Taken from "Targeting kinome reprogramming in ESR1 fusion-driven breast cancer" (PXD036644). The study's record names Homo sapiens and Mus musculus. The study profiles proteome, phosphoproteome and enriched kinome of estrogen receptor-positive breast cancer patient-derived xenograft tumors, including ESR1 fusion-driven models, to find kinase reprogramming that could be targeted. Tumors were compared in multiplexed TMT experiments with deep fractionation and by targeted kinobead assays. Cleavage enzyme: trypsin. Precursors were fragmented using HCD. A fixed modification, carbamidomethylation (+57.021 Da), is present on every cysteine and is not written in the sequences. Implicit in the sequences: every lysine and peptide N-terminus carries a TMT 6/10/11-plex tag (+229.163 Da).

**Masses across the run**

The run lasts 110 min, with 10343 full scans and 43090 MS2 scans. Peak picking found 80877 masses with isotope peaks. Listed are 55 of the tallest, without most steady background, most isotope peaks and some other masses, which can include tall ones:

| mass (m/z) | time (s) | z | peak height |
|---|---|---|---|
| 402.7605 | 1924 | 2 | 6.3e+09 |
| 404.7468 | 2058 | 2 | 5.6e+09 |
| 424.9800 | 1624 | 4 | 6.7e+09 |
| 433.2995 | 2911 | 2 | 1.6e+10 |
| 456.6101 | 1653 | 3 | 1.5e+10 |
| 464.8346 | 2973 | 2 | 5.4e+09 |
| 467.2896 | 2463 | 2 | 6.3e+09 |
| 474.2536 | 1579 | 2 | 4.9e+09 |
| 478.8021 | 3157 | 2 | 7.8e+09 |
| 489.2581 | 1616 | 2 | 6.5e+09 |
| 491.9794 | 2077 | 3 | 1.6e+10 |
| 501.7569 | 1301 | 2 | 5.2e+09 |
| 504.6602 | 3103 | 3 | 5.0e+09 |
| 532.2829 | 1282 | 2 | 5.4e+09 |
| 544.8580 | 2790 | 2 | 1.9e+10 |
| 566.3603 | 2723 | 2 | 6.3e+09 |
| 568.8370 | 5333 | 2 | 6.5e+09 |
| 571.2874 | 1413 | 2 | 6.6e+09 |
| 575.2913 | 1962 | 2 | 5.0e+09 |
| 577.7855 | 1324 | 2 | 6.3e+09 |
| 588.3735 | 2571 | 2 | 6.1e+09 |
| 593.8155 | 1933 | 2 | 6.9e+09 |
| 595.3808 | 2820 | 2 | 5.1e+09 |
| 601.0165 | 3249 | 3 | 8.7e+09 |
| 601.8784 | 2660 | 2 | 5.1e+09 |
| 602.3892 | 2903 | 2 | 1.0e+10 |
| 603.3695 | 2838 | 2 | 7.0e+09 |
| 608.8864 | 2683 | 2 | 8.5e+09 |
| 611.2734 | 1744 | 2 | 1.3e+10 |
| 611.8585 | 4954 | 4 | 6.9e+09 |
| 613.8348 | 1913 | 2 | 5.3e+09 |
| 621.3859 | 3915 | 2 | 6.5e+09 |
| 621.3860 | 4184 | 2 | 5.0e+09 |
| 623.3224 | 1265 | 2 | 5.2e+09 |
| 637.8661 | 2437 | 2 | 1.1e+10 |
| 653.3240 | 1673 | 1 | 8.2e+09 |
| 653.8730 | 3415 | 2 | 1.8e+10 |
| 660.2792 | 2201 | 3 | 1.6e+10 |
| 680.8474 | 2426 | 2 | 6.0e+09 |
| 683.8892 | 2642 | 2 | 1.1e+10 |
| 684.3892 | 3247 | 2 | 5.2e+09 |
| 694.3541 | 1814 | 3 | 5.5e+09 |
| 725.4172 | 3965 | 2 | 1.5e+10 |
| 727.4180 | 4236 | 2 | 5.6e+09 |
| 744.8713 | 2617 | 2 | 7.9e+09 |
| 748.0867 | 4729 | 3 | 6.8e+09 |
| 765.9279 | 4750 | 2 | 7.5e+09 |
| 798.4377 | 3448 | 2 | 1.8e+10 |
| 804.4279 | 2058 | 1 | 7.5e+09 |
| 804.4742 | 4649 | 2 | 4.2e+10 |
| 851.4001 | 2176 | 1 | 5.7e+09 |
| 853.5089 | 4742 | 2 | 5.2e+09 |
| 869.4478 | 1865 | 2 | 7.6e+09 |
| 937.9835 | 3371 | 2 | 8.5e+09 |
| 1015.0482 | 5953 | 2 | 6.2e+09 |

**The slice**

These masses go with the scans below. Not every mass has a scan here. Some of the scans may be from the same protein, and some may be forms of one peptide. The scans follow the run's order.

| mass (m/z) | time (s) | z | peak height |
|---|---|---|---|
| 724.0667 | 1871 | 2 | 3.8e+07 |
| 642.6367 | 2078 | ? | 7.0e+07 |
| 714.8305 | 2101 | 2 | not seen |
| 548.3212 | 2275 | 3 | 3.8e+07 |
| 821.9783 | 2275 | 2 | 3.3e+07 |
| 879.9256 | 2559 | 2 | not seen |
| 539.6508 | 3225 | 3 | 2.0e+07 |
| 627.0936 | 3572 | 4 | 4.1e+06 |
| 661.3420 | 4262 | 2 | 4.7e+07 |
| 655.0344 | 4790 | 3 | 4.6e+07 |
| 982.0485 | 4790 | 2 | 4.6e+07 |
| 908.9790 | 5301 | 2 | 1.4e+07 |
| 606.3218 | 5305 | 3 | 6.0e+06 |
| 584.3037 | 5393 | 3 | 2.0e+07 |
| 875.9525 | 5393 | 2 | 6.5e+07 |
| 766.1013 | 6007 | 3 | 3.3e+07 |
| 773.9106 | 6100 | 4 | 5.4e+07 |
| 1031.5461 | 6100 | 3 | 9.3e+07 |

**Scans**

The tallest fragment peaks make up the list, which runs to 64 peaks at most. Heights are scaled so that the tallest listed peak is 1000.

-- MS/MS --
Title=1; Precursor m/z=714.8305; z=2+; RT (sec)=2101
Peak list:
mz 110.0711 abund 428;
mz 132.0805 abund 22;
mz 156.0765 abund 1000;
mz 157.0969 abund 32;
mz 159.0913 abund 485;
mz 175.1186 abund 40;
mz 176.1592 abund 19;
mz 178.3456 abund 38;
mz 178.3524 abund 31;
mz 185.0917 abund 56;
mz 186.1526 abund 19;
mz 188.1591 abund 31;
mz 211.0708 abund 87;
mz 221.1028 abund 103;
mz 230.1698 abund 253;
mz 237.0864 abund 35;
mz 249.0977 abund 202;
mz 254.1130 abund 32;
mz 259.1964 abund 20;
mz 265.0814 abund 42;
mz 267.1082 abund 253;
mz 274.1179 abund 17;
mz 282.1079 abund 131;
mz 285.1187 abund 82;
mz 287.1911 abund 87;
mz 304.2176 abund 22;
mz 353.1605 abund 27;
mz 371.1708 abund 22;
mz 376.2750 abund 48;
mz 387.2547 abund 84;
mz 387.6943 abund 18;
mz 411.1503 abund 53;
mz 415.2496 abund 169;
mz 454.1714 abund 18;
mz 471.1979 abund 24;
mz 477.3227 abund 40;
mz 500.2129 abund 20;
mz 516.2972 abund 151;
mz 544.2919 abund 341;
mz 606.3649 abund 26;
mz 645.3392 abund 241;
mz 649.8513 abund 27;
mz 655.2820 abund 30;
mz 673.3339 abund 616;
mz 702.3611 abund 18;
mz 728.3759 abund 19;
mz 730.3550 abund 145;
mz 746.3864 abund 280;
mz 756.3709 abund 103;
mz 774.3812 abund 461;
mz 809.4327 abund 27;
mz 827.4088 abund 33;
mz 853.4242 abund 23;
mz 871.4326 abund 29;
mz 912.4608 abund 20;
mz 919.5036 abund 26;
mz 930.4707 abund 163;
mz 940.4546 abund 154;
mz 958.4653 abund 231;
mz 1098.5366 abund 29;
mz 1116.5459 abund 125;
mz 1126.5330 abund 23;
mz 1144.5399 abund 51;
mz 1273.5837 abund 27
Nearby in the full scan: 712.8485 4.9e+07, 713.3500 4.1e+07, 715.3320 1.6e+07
Call: GQEETPSWEH
Certainty: confident, 99%
Source protein: 5'(3')-deoxyribonucleotidase, cytosolic type (NT5C, Q8TCD5, Homo sapiens)
Ions assigned: {"y1": 156.0765, "y2": 285.1187, "y3": 471.1979, "y5": 655.2820, "b1": 287.1911, "b2": 415.2496, "b3": 544.2919, "b4": 673.3339, "b5": 774.3812, "b6": 871.4326, "b7": 958.4653, "b8": 1144.5399, "b9": 1273.5837, "y2-H2O": 267.1082, "b5-H2O": 756.3709, "b6-H2O": 853.4242, "b7-H2O": 940.4546, "b8-H2O": 1126.5330, "a1": 259.1964, "a2": 387.2547, "a3": 516.2972, "a4": 645.3392, "a5": 746.3864, "a7": 930.4707, "a8": 1116.5459, "int(PS-CO)": 157.0969, "int(PS)": 185.0917, "int(SW)": 274.1179, "int(PSW-H2O)": 353.1605, "int(PSW)": 371.1708, "int(PSWE)": 500.2129, "Imm-H": 110.0711, "Imm-W": 159.0913, "cleaved tag": 230.1698}

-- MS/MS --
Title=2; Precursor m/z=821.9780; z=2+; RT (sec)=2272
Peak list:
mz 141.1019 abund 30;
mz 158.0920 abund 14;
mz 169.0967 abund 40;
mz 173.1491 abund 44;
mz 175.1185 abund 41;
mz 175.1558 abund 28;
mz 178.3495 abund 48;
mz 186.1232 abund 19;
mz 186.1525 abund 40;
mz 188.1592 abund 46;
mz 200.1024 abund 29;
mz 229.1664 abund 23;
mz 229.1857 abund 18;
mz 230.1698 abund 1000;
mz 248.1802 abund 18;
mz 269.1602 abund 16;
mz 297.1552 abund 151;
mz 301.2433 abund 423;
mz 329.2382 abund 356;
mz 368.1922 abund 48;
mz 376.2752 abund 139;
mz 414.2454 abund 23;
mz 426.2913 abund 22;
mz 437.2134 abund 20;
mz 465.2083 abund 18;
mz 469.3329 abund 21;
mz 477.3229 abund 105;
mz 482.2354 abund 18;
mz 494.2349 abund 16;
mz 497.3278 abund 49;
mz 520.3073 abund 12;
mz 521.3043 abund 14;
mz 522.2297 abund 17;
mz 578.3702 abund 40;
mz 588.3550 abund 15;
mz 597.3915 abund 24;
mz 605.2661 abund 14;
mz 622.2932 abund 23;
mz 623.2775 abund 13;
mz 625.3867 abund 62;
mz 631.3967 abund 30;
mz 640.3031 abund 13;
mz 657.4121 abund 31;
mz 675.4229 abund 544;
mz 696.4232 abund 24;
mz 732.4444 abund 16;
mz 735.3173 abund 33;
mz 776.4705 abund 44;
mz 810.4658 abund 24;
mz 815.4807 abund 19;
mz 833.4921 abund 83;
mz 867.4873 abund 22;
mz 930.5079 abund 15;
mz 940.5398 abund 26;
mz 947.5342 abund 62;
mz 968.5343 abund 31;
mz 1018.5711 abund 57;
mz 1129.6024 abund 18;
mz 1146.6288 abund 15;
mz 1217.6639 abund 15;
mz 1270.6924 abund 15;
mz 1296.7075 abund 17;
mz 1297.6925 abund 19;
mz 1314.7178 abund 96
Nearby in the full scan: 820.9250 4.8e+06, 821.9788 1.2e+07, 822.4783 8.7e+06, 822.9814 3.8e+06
Call: VPAQANGTPTTK
Certainty: confident, 99%
Source protein: Myb-binding protein 1A (MYBBP1A, Q9BQG0, Homo sapiens)
Ions assigned: {"y1": 376.2752, "y2": 477.3229, "y3": 578.3702, "y4": 675.4229, "y5": 776.4705, "y6": 833.4921, "y7": 947.5342, "y8": 1018.5711, "y9": 1146.6288, "y10": 1217.6639, "y11": 1314.7178, "b1": 329.2382, "b2": 426.2913, "b3": 497.3278, "b4": 625.3867, "b5": 696.4232, "b6": 810.4658, "b7": 867.4873, "b8": 968.5343, "y4-H2O": 657.4121, "y6-H2O": 815.4807, "y7-NH3": 930.5079, "y9-NH3": 1129.6024, "y11-H2O": 1296.7075, "y11-NH3": 1297.6925, "a1": 301.2433, "a3": 469.3329, "a4": 597.3915, "a8": 940.5398, "int(PA-CO)": 141.1019, "int(PA)": 169.0967, "int(AQ)": 200.1024, "int(PAQ)": 297.1552, "int(PAQA)": 368.1922, "int(PAQAN)": 482.2354, "cleaved tag": 230.1698}

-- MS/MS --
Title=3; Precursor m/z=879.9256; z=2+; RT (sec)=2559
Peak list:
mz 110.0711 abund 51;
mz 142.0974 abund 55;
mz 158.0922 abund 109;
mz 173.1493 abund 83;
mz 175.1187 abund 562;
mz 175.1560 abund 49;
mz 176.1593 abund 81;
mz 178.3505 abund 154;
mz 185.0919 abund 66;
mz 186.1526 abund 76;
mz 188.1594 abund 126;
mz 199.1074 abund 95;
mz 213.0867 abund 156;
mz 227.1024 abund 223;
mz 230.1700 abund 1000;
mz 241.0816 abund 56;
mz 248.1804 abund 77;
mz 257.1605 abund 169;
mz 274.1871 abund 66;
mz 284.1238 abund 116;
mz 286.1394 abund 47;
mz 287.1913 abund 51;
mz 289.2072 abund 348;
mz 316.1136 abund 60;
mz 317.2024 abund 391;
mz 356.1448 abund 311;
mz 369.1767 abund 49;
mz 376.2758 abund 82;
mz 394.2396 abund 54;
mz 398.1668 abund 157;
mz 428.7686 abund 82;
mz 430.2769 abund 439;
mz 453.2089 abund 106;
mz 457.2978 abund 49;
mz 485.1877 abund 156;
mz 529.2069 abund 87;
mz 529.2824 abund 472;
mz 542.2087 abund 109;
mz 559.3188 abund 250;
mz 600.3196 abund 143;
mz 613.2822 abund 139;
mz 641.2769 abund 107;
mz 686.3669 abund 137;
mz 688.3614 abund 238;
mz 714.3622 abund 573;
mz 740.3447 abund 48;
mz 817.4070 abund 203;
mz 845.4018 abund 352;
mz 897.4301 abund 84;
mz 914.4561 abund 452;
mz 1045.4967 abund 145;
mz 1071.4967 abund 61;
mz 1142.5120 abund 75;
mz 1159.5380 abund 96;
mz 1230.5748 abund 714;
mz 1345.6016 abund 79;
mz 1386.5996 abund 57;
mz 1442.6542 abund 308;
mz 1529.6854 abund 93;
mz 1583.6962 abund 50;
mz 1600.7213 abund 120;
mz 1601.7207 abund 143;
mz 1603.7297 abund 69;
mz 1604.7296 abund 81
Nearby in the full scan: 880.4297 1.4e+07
Call: SPDANMPEEEGVVR
Certainty: confident, 99%
Source protein: CapZ-interacting protein (Rcsd1, Q3UZA1, Mus musculus)
Ions assigned: {"y1": 175.1187, "y2": 274.1871, "y4": 430.2769, "y5": 559.3188, "y6": 688.3614, "y7": 817.4070, "y8": 914.4561, "y9": 1045.4967, "y10": 1159.5380, "y11": 1230.5748, "y12": 1345.6016, "y13": 1442.6542, "b1": 317.2024, "b3": 529.2824, "b4": 600.3196, "b5": 714.3622, "b6": 845.4018, "b8": 1071.4967, "b11": 1386.5996, "y1-NH3": 158.0922, "y2-NH3": 257.1605, "y8-NH3": 897.4301, "y10-NH3": 1142.5120, "a1": 289.2072, "a5": 686.3669, "int(PD-CO)": 185.0919, "int(PE-CO)": 199.1074, "int(PD)": 213.0867, "int(PE)": 227.1024, "int(PDA)": 284.1238, "int(EGV)": 286.1394, "int(EEG)": 316.1136, "int(PEE)": 356.1448, "int(PDAN)": 398.1668, "int(PEEE)": 485.1877, "int(PDANM)": 529.2069, "int(PEEEG)": 542.2087, "int(PEEEGV)": 641.2769, "cleaved tag": 230.1700}

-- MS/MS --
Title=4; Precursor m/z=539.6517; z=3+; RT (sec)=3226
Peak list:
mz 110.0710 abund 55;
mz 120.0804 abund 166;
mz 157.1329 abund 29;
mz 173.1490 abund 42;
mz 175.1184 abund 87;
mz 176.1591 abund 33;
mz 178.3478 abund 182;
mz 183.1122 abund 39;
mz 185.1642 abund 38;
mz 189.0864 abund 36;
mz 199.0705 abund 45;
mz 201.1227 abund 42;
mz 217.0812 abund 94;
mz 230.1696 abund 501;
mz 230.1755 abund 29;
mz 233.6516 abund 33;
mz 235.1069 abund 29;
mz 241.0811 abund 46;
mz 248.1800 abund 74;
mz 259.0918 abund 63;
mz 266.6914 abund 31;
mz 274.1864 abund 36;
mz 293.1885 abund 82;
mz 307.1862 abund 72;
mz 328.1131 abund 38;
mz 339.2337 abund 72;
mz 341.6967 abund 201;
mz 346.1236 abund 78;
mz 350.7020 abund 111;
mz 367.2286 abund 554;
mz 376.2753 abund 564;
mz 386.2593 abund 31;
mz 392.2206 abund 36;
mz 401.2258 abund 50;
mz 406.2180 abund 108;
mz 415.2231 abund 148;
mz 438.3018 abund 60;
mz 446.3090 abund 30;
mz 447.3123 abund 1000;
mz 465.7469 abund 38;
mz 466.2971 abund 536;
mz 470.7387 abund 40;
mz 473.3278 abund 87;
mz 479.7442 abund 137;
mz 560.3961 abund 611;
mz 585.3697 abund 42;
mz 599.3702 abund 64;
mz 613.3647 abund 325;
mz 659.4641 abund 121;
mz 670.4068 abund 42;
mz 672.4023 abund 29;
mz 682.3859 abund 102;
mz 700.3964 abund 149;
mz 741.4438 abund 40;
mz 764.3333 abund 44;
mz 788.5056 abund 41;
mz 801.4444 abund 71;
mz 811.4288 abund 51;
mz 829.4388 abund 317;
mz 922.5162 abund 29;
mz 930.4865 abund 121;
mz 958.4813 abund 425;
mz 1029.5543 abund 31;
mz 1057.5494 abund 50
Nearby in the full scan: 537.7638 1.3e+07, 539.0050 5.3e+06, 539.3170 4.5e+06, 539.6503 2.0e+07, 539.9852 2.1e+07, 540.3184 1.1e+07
Call: HVFSEEVLAK
Certainty: confident, 99%
Source protein: Pentatricopeptide repeat-containing protein 2, mitochondrial (PTCD2, Q8WV60, Homo sapiens)
Ions assigned: {"y1": 376.2753, "y2": 447.3123, "y3": 560.3961, "y4": 659.4641, "y5": 788.5056, "b1": 367.2286, "b2": 466.2971, "b2++": 233.6516, "b3": 613.3647, "b3++": 307.1862, "b4": 700.3964, "b4++": 350.7020, "b5": 829.4388, "b5++": 415.2231, "b6": 958.4813, "b6++": 479.7442, "b7": 1057.5494, "b4-H2O": 682.3859, "b4-H2O++": 341.6967, "b5-H2O": 811.4288, "b5-H2O++": 406.2180, "b6-H2O++": 470.7387, "a1": 339.2337, "a2": 438.3018, "a3": 585.3697, "a4": 672.4023, "a5": 801.4444, "a6": 930.4865, "a7": 1029.5543, "int(SE-CO)": 189.0864, "int(SE-H2O)": 199.0705, "int(SE)": 217.0812, "int(FS)": 235.1069, "int(EE-H2O)": 241.0811, "int(EE)": 259.0918, "int(SEE-H2O)": 328.1131, "int(SEE)": 346.1236, "Imm-H": 110.0710, "Imm-F": 120.0804, "cleaved tag": 230.1696}

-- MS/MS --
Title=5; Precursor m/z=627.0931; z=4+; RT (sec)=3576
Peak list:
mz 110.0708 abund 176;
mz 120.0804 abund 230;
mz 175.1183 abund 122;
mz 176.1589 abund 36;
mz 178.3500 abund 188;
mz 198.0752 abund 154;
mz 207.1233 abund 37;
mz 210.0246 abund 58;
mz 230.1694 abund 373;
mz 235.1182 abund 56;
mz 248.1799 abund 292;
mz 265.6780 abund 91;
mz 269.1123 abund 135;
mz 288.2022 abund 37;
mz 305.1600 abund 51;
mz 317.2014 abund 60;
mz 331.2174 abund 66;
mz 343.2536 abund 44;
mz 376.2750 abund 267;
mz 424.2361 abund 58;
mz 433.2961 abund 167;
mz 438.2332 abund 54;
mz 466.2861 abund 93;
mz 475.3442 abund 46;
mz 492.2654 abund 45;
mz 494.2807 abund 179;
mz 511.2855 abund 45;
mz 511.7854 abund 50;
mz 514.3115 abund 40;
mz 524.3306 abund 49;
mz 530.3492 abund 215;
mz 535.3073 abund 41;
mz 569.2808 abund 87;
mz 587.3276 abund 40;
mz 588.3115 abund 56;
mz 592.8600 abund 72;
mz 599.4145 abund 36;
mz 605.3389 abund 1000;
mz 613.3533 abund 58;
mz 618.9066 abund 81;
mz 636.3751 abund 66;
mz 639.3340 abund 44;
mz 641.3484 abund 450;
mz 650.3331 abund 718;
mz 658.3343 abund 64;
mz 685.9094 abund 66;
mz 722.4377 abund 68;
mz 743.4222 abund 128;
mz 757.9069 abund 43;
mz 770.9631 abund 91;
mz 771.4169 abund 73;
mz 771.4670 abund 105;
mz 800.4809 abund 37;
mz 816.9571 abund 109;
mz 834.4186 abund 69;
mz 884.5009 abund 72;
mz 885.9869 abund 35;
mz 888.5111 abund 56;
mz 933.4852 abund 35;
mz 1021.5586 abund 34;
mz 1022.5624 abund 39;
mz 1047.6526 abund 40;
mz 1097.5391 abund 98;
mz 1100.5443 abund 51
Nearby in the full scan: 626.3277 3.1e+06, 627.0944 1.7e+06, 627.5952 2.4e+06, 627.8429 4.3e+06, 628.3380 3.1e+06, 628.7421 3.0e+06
Call: QDAGGILHIHQNVESFPGK
Certainty: fairly confident, 85%
Source protein: tRNA wybutosine-synthesizing protein 2 homolog (TRMT12, Q53H54, Homo sapiens)
Ions assigned: {"y1": 376.2750, "y2": 433.2961, "y3": 530.3492, "y3++": 265.6780, "b5": 658.3343, "b6": 771.4169, "b7": 884.5009, "b8": 1021.5586, "b8++": 511.2855, "a6": 743.4222, "Imm-H": 110.0708, "Imm-F": 120.0804, "cleaved tag": 230.1694, "b8++ isotope": 511.7854, "b8 isotope": 1022.5624}

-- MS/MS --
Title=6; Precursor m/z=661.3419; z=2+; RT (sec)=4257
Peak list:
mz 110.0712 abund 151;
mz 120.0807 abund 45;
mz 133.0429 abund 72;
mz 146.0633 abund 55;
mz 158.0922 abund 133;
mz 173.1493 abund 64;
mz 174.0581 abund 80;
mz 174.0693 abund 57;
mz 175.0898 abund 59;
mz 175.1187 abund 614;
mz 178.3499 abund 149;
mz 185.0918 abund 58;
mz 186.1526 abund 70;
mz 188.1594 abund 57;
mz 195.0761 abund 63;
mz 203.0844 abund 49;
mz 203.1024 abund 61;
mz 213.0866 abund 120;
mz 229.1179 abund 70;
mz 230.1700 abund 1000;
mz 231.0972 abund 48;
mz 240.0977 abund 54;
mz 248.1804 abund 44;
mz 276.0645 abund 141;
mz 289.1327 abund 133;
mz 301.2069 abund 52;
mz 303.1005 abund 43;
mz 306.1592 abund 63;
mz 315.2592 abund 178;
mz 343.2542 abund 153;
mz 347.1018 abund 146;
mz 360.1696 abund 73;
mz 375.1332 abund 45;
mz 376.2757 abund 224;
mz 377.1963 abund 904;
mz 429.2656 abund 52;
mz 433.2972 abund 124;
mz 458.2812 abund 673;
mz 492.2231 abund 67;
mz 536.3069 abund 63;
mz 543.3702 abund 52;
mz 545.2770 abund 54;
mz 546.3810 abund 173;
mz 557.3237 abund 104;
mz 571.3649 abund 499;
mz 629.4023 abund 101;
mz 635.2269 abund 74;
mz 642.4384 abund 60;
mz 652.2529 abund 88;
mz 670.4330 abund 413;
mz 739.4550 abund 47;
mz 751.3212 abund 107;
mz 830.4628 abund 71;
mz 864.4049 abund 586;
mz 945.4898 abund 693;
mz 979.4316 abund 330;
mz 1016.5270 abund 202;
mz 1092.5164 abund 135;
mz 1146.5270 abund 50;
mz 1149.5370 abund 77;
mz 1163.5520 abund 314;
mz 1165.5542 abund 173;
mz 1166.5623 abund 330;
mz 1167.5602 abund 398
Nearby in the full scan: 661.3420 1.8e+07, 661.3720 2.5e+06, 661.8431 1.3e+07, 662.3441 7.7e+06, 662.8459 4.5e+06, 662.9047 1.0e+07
Call: IDLVCDAMR
Certainty: confident, 99%
Source protein: Elongator complex protein 1 (ELP1, O95163, Homo sapiens)
Ions assigned: {"y1": 175.1187, "y2": 306.1592, "y3": 377.1963, "y4": 492.2231, "y5": 652.2529, "y6": 751.3212, "y7": 864.4049, "y8": 979.4316, "b1": 343.2542, "b2": 458.2812, "b3": 571.3649, "b4": 670.4330, "b5": 830.4628, "b6": 945.4898, "b7": 1016.5270, "y1-NH3": 158.0922, "y2-NH3": 289.1327, "y3-NH3": 360.1696, "y5-NH3": 635.2269, "a1": 315.2592, "a3": 543.3702, "a4": 642.4384, "int(AM-CO)": 175.0898, "int(AM)": 203.0844, "int(DL)": 229.1179, "int(CD)": 276.0645, "int(CDA)": 347.1018, "int(VCD)": 375.1332, "Imm-C(cam)": 133.0429, "cleaved tag": 230.1700}

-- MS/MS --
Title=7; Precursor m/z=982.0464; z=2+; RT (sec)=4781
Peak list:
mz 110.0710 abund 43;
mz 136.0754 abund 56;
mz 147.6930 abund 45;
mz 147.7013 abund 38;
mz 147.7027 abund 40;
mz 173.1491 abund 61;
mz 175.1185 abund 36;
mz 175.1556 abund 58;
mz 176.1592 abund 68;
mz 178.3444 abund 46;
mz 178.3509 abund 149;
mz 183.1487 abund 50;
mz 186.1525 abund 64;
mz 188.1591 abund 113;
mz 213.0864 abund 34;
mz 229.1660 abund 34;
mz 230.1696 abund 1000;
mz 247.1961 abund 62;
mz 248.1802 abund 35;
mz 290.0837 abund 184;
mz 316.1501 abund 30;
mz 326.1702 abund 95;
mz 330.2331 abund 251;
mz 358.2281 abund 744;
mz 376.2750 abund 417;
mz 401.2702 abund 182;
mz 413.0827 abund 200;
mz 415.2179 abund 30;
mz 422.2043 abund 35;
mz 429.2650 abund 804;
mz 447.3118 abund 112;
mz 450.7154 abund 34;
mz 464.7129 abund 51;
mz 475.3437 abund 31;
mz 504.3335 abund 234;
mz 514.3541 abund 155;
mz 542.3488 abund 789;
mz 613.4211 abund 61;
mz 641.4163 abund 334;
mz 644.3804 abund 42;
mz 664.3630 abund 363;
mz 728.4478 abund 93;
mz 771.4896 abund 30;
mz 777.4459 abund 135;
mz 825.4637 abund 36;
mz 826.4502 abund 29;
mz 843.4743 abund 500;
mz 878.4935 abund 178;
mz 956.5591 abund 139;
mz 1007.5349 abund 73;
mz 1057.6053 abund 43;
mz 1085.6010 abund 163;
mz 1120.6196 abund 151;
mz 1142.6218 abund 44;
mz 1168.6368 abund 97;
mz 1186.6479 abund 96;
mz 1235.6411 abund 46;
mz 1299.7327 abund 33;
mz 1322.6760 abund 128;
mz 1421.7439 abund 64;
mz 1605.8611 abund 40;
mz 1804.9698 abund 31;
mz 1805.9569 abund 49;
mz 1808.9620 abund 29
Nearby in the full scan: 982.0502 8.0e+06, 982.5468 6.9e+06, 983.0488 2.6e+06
Call: QALVSDLETICGAK
Certainty: confident, 99%
Source protein: Tripartite motif-containing protein 3 (TRIM3, O75382, Homo sapiens)
Ions assigned: {"y1": 376.2750, "y2": 447.3118, "y3": 504.3335, "y4": 664.3630, "y5": 777.4459, "y6": 878.4935, "y7": 1007.5349, "y8": 1120.6196, "y9": 1235.6411, "y10": 1322.6760, "y11": 1421.7439, "y13": 1605.8611, "b1": 358.2281, "b2": 429.2650, "b3": 542.3488, "b4": 641.4163, "b5": 728.4478, "b6": 843.4743, "b7": 956.5591, "b8": 1085.6010, "b9": 1186.6479, "b10": 1299.7327, "b6-H2O": 825.4637, "b6-NH3": 826.4502, "b9-H2O": 1168.6368, "a1": 330.2331, "a2": 401.2702, "a3": 514.3541, "a4": 613.4211, "a8": 1057.6053, "int(SDL)": 316.1501, "int(LVSD)": 415.2179, "cleaved tag": 230.1696}

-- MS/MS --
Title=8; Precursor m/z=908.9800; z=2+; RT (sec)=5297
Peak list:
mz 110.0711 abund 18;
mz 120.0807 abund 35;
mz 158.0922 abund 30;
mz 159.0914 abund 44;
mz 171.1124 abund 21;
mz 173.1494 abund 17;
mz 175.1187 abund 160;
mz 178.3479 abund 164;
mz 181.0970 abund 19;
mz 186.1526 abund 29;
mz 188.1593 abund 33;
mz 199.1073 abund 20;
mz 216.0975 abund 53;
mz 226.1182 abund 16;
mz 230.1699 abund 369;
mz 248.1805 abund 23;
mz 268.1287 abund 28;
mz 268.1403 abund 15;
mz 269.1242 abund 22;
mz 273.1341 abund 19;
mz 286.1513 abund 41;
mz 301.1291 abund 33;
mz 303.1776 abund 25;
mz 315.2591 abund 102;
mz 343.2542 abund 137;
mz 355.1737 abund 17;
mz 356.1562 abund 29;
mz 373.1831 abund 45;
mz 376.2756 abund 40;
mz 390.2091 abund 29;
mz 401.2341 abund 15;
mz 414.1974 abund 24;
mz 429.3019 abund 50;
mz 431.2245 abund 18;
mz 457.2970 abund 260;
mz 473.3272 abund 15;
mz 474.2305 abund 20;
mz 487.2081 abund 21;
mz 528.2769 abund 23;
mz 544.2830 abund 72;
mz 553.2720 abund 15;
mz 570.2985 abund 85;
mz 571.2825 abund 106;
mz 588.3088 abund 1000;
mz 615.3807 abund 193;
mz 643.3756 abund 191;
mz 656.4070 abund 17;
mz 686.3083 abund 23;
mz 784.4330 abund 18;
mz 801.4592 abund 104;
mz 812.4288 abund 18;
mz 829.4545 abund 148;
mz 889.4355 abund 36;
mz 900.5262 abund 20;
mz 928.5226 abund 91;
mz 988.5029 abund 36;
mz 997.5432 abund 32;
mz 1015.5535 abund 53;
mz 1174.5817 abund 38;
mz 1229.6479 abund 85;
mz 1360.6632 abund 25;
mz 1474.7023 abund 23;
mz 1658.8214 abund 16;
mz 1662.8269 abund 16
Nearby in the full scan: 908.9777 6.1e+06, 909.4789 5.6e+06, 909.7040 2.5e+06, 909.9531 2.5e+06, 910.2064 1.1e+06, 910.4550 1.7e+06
Call: LNWWVSVDPTSQR
Certainty: confident, 99%
Source protein: OTU domain-containing protein 7B (OTUD7B, Q6GQQ9, Homo sapiens)
Ions assigned: {"y1": 175.1187, "y2": 303.1776, "y3": 390.2091, "y5": 588.3088, "y8": 889.4355, "y9": 988.5029, "y10": 1174.5817, "y11": 1360.6632, "y12": 1474.7023, "b1": 343.2542, "b2": 457.2970, "b3": 643.3756, "b4": 829.4545, "b5": 928.5226, "b6": 1015.5535, "b8": 1229.6479, "y1-NH3": 158.0922, "y2-NH3": 286.1513, "y3-NH3": 373.1831, "y4-NH3": 474.2305, "y5-H2O": 570.2985, "y5-NH3": 571.2825, "y6-NH3": 686.3083, "b4-NH3": 812.4288, "b6-H2O": 997.5432, "a1": 315.2591, "a2": 429.3019, "a3": 615.3807, "a4": 801.4592, "a5": 900.5262, "int(PT-CO)": 171.1124, "int(PT-H2O)": 181.0970, "int(PT)": 199.1073, "int(SQ)": 216.0975, "int(NW-CO)": 273.1341, "int(NW)": 301.1291, "int(PTSQ)": 414.1974, "int(NWW)": 487.2081, "Imm-W": 159.0914, "cleaved tag": 230.1699}

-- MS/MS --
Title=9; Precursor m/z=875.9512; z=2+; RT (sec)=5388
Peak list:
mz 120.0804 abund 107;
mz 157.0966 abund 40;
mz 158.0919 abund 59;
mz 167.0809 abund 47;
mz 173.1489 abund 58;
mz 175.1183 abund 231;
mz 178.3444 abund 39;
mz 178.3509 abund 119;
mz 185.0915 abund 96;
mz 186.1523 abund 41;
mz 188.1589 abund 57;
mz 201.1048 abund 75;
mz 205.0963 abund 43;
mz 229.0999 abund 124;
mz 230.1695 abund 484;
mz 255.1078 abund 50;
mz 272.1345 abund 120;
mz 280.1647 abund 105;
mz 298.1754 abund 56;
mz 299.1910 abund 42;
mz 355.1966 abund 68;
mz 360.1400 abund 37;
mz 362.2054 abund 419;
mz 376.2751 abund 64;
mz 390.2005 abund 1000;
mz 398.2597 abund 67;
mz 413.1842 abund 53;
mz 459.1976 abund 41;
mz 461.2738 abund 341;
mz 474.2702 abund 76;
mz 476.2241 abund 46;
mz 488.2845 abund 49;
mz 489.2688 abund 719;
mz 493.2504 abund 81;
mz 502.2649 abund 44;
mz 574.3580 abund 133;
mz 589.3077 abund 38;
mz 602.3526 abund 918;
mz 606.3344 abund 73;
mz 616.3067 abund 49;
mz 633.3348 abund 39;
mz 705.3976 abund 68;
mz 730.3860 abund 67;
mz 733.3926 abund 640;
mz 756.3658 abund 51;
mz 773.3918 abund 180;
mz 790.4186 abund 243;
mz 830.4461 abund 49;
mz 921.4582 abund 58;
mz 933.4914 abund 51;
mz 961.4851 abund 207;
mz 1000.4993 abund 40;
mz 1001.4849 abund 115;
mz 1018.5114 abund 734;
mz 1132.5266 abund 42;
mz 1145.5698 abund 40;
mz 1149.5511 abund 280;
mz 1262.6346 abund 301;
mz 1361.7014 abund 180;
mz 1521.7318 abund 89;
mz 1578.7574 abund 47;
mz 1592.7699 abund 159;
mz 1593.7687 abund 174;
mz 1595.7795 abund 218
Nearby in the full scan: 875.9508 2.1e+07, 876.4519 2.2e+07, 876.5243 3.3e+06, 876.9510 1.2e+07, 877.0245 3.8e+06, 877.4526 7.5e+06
Call: CVLMPMPSLGFNR
Certainty: confident, 99%
Source protein: Protein YIPF4 (YIPF4, Q9BSR8, Homo sapiens)
Ions assigned: {"y1": 175.1183, "y4": 493.2504, "y5": 606.3344, "y7": 790.4186, "y8": 921.4582, "y9": 1018.5114, "y10": 1149.5511, "y11": 1262.6346, "y12": 1361.7014, "b1": 390.2005, "b2": 489.2688, "b3": 602.3526, "b4": 733.3926, "b5": 830.4461, "b6": 961.4851, "b8": 1145.5698, "y1-NH3": 158.0919, "y2-NH3": 272.1345, "y4-NH3": 476.2241, "y5-NH3": 589.3077, "y7-NH3": 773.3918, "y9-H2O": 1000.4993, "y9-NH3": 1001.4849, "y10-NH3": 1132.5266, "a1": 362.2054, "a2": 461.2738, "a3": 574.3580, "a4": 705.3976, "a6": 933.4914, "int(PS-CO)": 157.0966, "int(PS-H2O)": 167.0809, "int(PS)": 185.0915, "int(MP-CO)": 201.1048, "int(GF)": 205.0963, "int(MP)": 229.0999, "int(PSL-H2O)": 280.1647, "int(PSL)": 298.1754, "int(PSLG)": 355.1966, "int(MPM)": 360.1400, "int(PMPS)": 413.1842, "int(PSLGF)": 502.2649, "int(PSLGFN)": 616.3067, "Imm-F": 120.0804, "cleaved tag": 230.1695}

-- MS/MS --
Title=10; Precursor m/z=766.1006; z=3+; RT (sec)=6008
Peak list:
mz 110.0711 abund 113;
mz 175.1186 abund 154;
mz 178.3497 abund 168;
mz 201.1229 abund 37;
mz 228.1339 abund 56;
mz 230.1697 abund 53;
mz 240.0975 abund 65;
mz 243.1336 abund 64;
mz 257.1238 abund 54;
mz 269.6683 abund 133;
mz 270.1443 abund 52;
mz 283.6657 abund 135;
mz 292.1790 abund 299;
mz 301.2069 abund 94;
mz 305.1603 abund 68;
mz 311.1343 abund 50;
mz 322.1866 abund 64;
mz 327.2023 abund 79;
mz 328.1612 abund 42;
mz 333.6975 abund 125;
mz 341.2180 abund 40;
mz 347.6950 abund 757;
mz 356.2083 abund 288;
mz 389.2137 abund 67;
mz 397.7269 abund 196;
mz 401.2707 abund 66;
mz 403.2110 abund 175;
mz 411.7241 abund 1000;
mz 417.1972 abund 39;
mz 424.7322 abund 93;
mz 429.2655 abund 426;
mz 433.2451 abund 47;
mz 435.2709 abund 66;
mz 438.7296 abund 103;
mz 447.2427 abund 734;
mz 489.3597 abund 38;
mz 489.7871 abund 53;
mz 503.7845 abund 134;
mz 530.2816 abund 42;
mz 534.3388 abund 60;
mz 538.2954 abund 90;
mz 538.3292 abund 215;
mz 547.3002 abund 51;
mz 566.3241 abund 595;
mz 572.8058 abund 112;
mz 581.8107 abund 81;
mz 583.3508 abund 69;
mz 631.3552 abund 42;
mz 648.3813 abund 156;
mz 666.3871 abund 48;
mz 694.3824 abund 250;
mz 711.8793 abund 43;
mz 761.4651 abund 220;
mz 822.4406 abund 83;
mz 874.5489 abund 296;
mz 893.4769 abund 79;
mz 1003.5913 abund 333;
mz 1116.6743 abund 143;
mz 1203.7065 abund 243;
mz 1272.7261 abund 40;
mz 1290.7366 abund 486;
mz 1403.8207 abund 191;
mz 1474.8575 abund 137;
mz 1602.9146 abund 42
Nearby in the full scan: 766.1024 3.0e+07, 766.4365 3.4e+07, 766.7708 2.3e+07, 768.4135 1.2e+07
Call: AQHQQALSSLELLNVLFR
Certainty: confident, 99%
Source protein: Myb-binding protein 1A (MYBBP1A, Q9BQG0, Homo sapiens)
Ions assigned: {"y1": 175.1186, "y2": 322.1866, "y3": 435.2709, "y4": 534.3388, "y5": 648.3813, "y6": 761.4651, "y7": 874.5489, "y8": 1003.5913, "y9": 1116.6743, "y10": 1203.7065, "y11": 1290.7366, "y12": 1403.8207, "y13": 1474.8575, "y14": 1602.9146, "b1": 301.2069, "b2": 429.2655, "b3": 566.3241, "b3++": 283.6657, "b4": 694.3824, "b4++": 347.6950, "b5": 822.4406, "b5++": 411.7241, "b6": 893.4769, "b6++": 447.2427, "b7++": 503.7845, "b8++": 547.3002, "b11++": 711.8793, "y2-NH3": 305.1603, "y5-NH3": 631.3552, "y11-H2O": 1272.7261, "b5-NH3++": 403.2110, "b6-NH3++": 438.7296, "b8-H2O++": 538.2954, "b9-H2O++": 581.8107, "a2": 401.2707, "a3": 538.3292, "a4": 666.3871, "int(LS)": 201.1229, "int(LN)": 228.1339, "int(LE)": 243.1336, "int(QQ)": 257.1238, "int(LNV)": 327.2023, "int(QQA)": 328.1612, "int(LLN)": 341.2180, "int(SSLE)": 417.1972, "Imm-H": 110.0711, "cleaved tag": 230.1697}

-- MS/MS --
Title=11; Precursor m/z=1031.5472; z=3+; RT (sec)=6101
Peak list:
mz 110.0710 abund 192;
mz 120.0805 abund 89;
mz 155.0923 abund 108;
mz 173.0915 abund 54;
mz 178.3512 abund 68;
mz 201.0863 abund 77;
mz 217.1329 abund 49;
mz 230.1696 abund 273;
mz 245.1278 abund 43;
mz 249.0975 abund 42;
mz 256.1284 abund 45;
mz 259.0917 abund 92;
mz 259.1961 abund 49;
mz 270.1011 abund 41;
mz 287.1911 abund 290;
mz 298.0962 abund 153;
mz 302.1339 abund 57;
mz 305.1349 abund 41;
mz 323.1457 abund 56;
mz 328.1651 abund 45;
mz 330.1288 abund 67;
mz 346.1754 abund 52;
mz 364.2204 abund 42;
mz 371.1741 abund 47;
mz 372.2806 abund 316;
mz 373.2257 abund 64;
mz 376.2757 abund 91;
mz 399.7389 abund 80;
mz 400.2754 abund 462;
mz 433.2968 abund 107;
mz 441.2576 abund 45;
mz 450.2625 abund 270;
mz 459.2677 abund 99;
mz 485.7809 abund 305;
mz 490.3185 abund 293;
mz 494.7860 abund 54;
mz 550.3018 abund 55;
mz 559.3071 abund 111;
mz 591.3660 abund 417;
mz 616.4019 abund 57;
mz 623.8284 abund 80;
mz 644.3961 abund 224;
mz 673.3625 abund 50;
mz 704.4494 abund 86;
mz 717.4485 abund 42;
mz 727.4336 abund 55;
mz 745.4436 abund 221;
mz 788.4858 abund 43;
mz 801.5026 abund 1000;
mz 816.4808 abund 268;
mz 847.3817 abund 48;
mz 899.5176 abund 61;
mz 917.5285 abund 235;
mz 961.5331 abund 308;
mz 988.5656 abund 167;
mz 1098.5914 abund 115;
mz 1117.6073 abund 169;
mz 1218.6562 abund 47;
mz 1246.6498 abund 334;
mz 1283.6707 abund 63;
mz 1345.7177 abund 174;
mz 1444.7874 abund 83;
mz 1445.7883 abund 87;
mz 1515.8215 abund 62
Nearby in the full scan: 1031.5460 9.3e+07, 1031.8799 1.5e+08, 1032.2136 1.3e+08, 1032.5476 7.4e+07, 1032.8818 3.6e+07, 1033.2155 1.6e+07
Call: GLPFTATAEEVVAFFGQHCPITGGK
Certainty: confident, 99%
Source protein: Epithelial splicing regulatory protein 1 (ESRP1, Q6NXG1, Homo sapiens)
Ions assigned: {"y1": 376.2757, "y2": 433.2968, "y3": 490.3185, "y4": 591.3660, "y5": 704.4494, "y6": 801.5026, "y7": 961.5331, "y8": 1098.5914, "y10": 1283.6707, "b1": 287.1911, "b2": 400.2754, "b4": 644.3961, "b5": 745.4436, "b6": 816.4808, "b7": 917.5285, "b8": 988.5656, "b9": 1117.6073, "b10": 1246.6498, "b11": 1345.7177, "b12": 1444.7874, "b13": 1515.8215, "b5-H2O": 727.4336, "b7-H2O": 899.5176, "a1": 259.1961, "a2": 372.2806, "a4": 616.4019, "a5": 717.4485, "a6": 788.4858, "a10": 1218.6562, "int(TA)": 173.0915, "int(AE)": 201.0863, "int(PF-CO)": 217.1329, "int(PF)": 245.1278, "int(EE)": 259.0917, "int(HC-CO)": 270.1011, "int(HC)": 298.0962, "int(TAE)": 302.1339, "int(GQH)": 323.1457, "int(PFT-H2O)": 328.1651, "int(AEE)": 330.1288, "int(PFT)": 346.1754, "int(CPI)": 371.1741, "Imm-H": 110.0710, "Imm-F": 120.0805, "cleaved tag": 230.1696, "b12 isotope": 1445.7883}

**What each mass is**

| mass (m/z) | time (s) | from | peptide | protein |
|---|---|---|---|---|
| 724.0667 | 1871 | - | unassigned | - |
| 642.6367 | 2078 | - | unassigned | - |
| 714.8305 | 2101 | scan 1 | GQEETPSWEH | NT5C |
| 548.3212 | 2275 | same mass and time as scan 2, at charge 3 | VPAQANGTPTTK | MYBBP1A |
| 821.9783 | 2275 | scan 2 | VPAQANGTPTTK | MYBBP1A |
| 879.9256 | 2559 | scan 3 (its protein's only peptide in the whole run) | SPDANMPEEEGVVR | Rcsd1 (rests on one peptide) |
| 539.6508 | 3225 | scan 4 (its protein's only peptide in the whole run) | HVFSEEVLAK | PTCD2 (rests on one peptide) |
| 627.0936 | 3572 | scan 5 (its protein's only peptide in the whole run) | QDAGGILHIHQNVESFPGK | TRMT12 (rests on one peptide) |
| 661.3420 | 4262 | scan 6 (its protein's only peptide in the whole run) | IDLVCDAMR | ELP1 (rests on one peptide) |
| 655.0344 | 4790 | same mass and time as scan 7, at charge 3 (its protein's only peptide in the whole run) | QALVSDLETICGAK | TRIM3 (rests on one peptide) |
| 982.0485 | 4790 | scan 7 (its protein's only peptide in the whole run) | QALVSDLETICGAK | TRIM3 (rests on one peptide) |
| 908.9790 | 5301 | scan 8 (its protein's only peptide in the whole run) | LNWWVSVDPTSQR | OTUD7B (rests on one peptide) |
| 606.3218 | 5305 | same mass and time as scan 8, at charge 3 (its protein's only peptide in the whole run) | LNWWVSVDPTSQR | OTUD7B (rests on one peptide) |
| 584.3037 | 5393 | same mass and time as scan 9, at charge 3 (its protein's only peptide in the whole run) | CVLMPMPSLGFNR | YIPF4 (rests on one peptide) |
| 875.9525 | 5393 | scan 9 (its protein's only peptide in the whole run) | CVLMPMPSLGFNR | YIPF4 (rests on one peptide) |
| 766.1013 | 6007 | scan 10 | AQHQQALSSLELLNVLFR | MYBBP1A |
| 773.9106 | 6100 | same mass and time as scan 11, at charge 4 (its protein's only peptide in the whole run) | GLPFTATAEEVVAFFGQHCPITGGK | ESRP1 (rests on one peptide) |
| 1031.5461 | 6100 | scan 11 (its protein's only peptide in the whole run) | GLPFTATAEEVVAFFGQHCPITGGK | ESRP1 (rests on one peptide) |

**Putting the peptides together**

- Scans 2 and 10: 2 peptides of Myb-binding protein 1A (MYBBP1A, Q9BQG0, Homo sapiens). These scans cover residues 1077-1094 and 1220-1231 of its 1328 residues.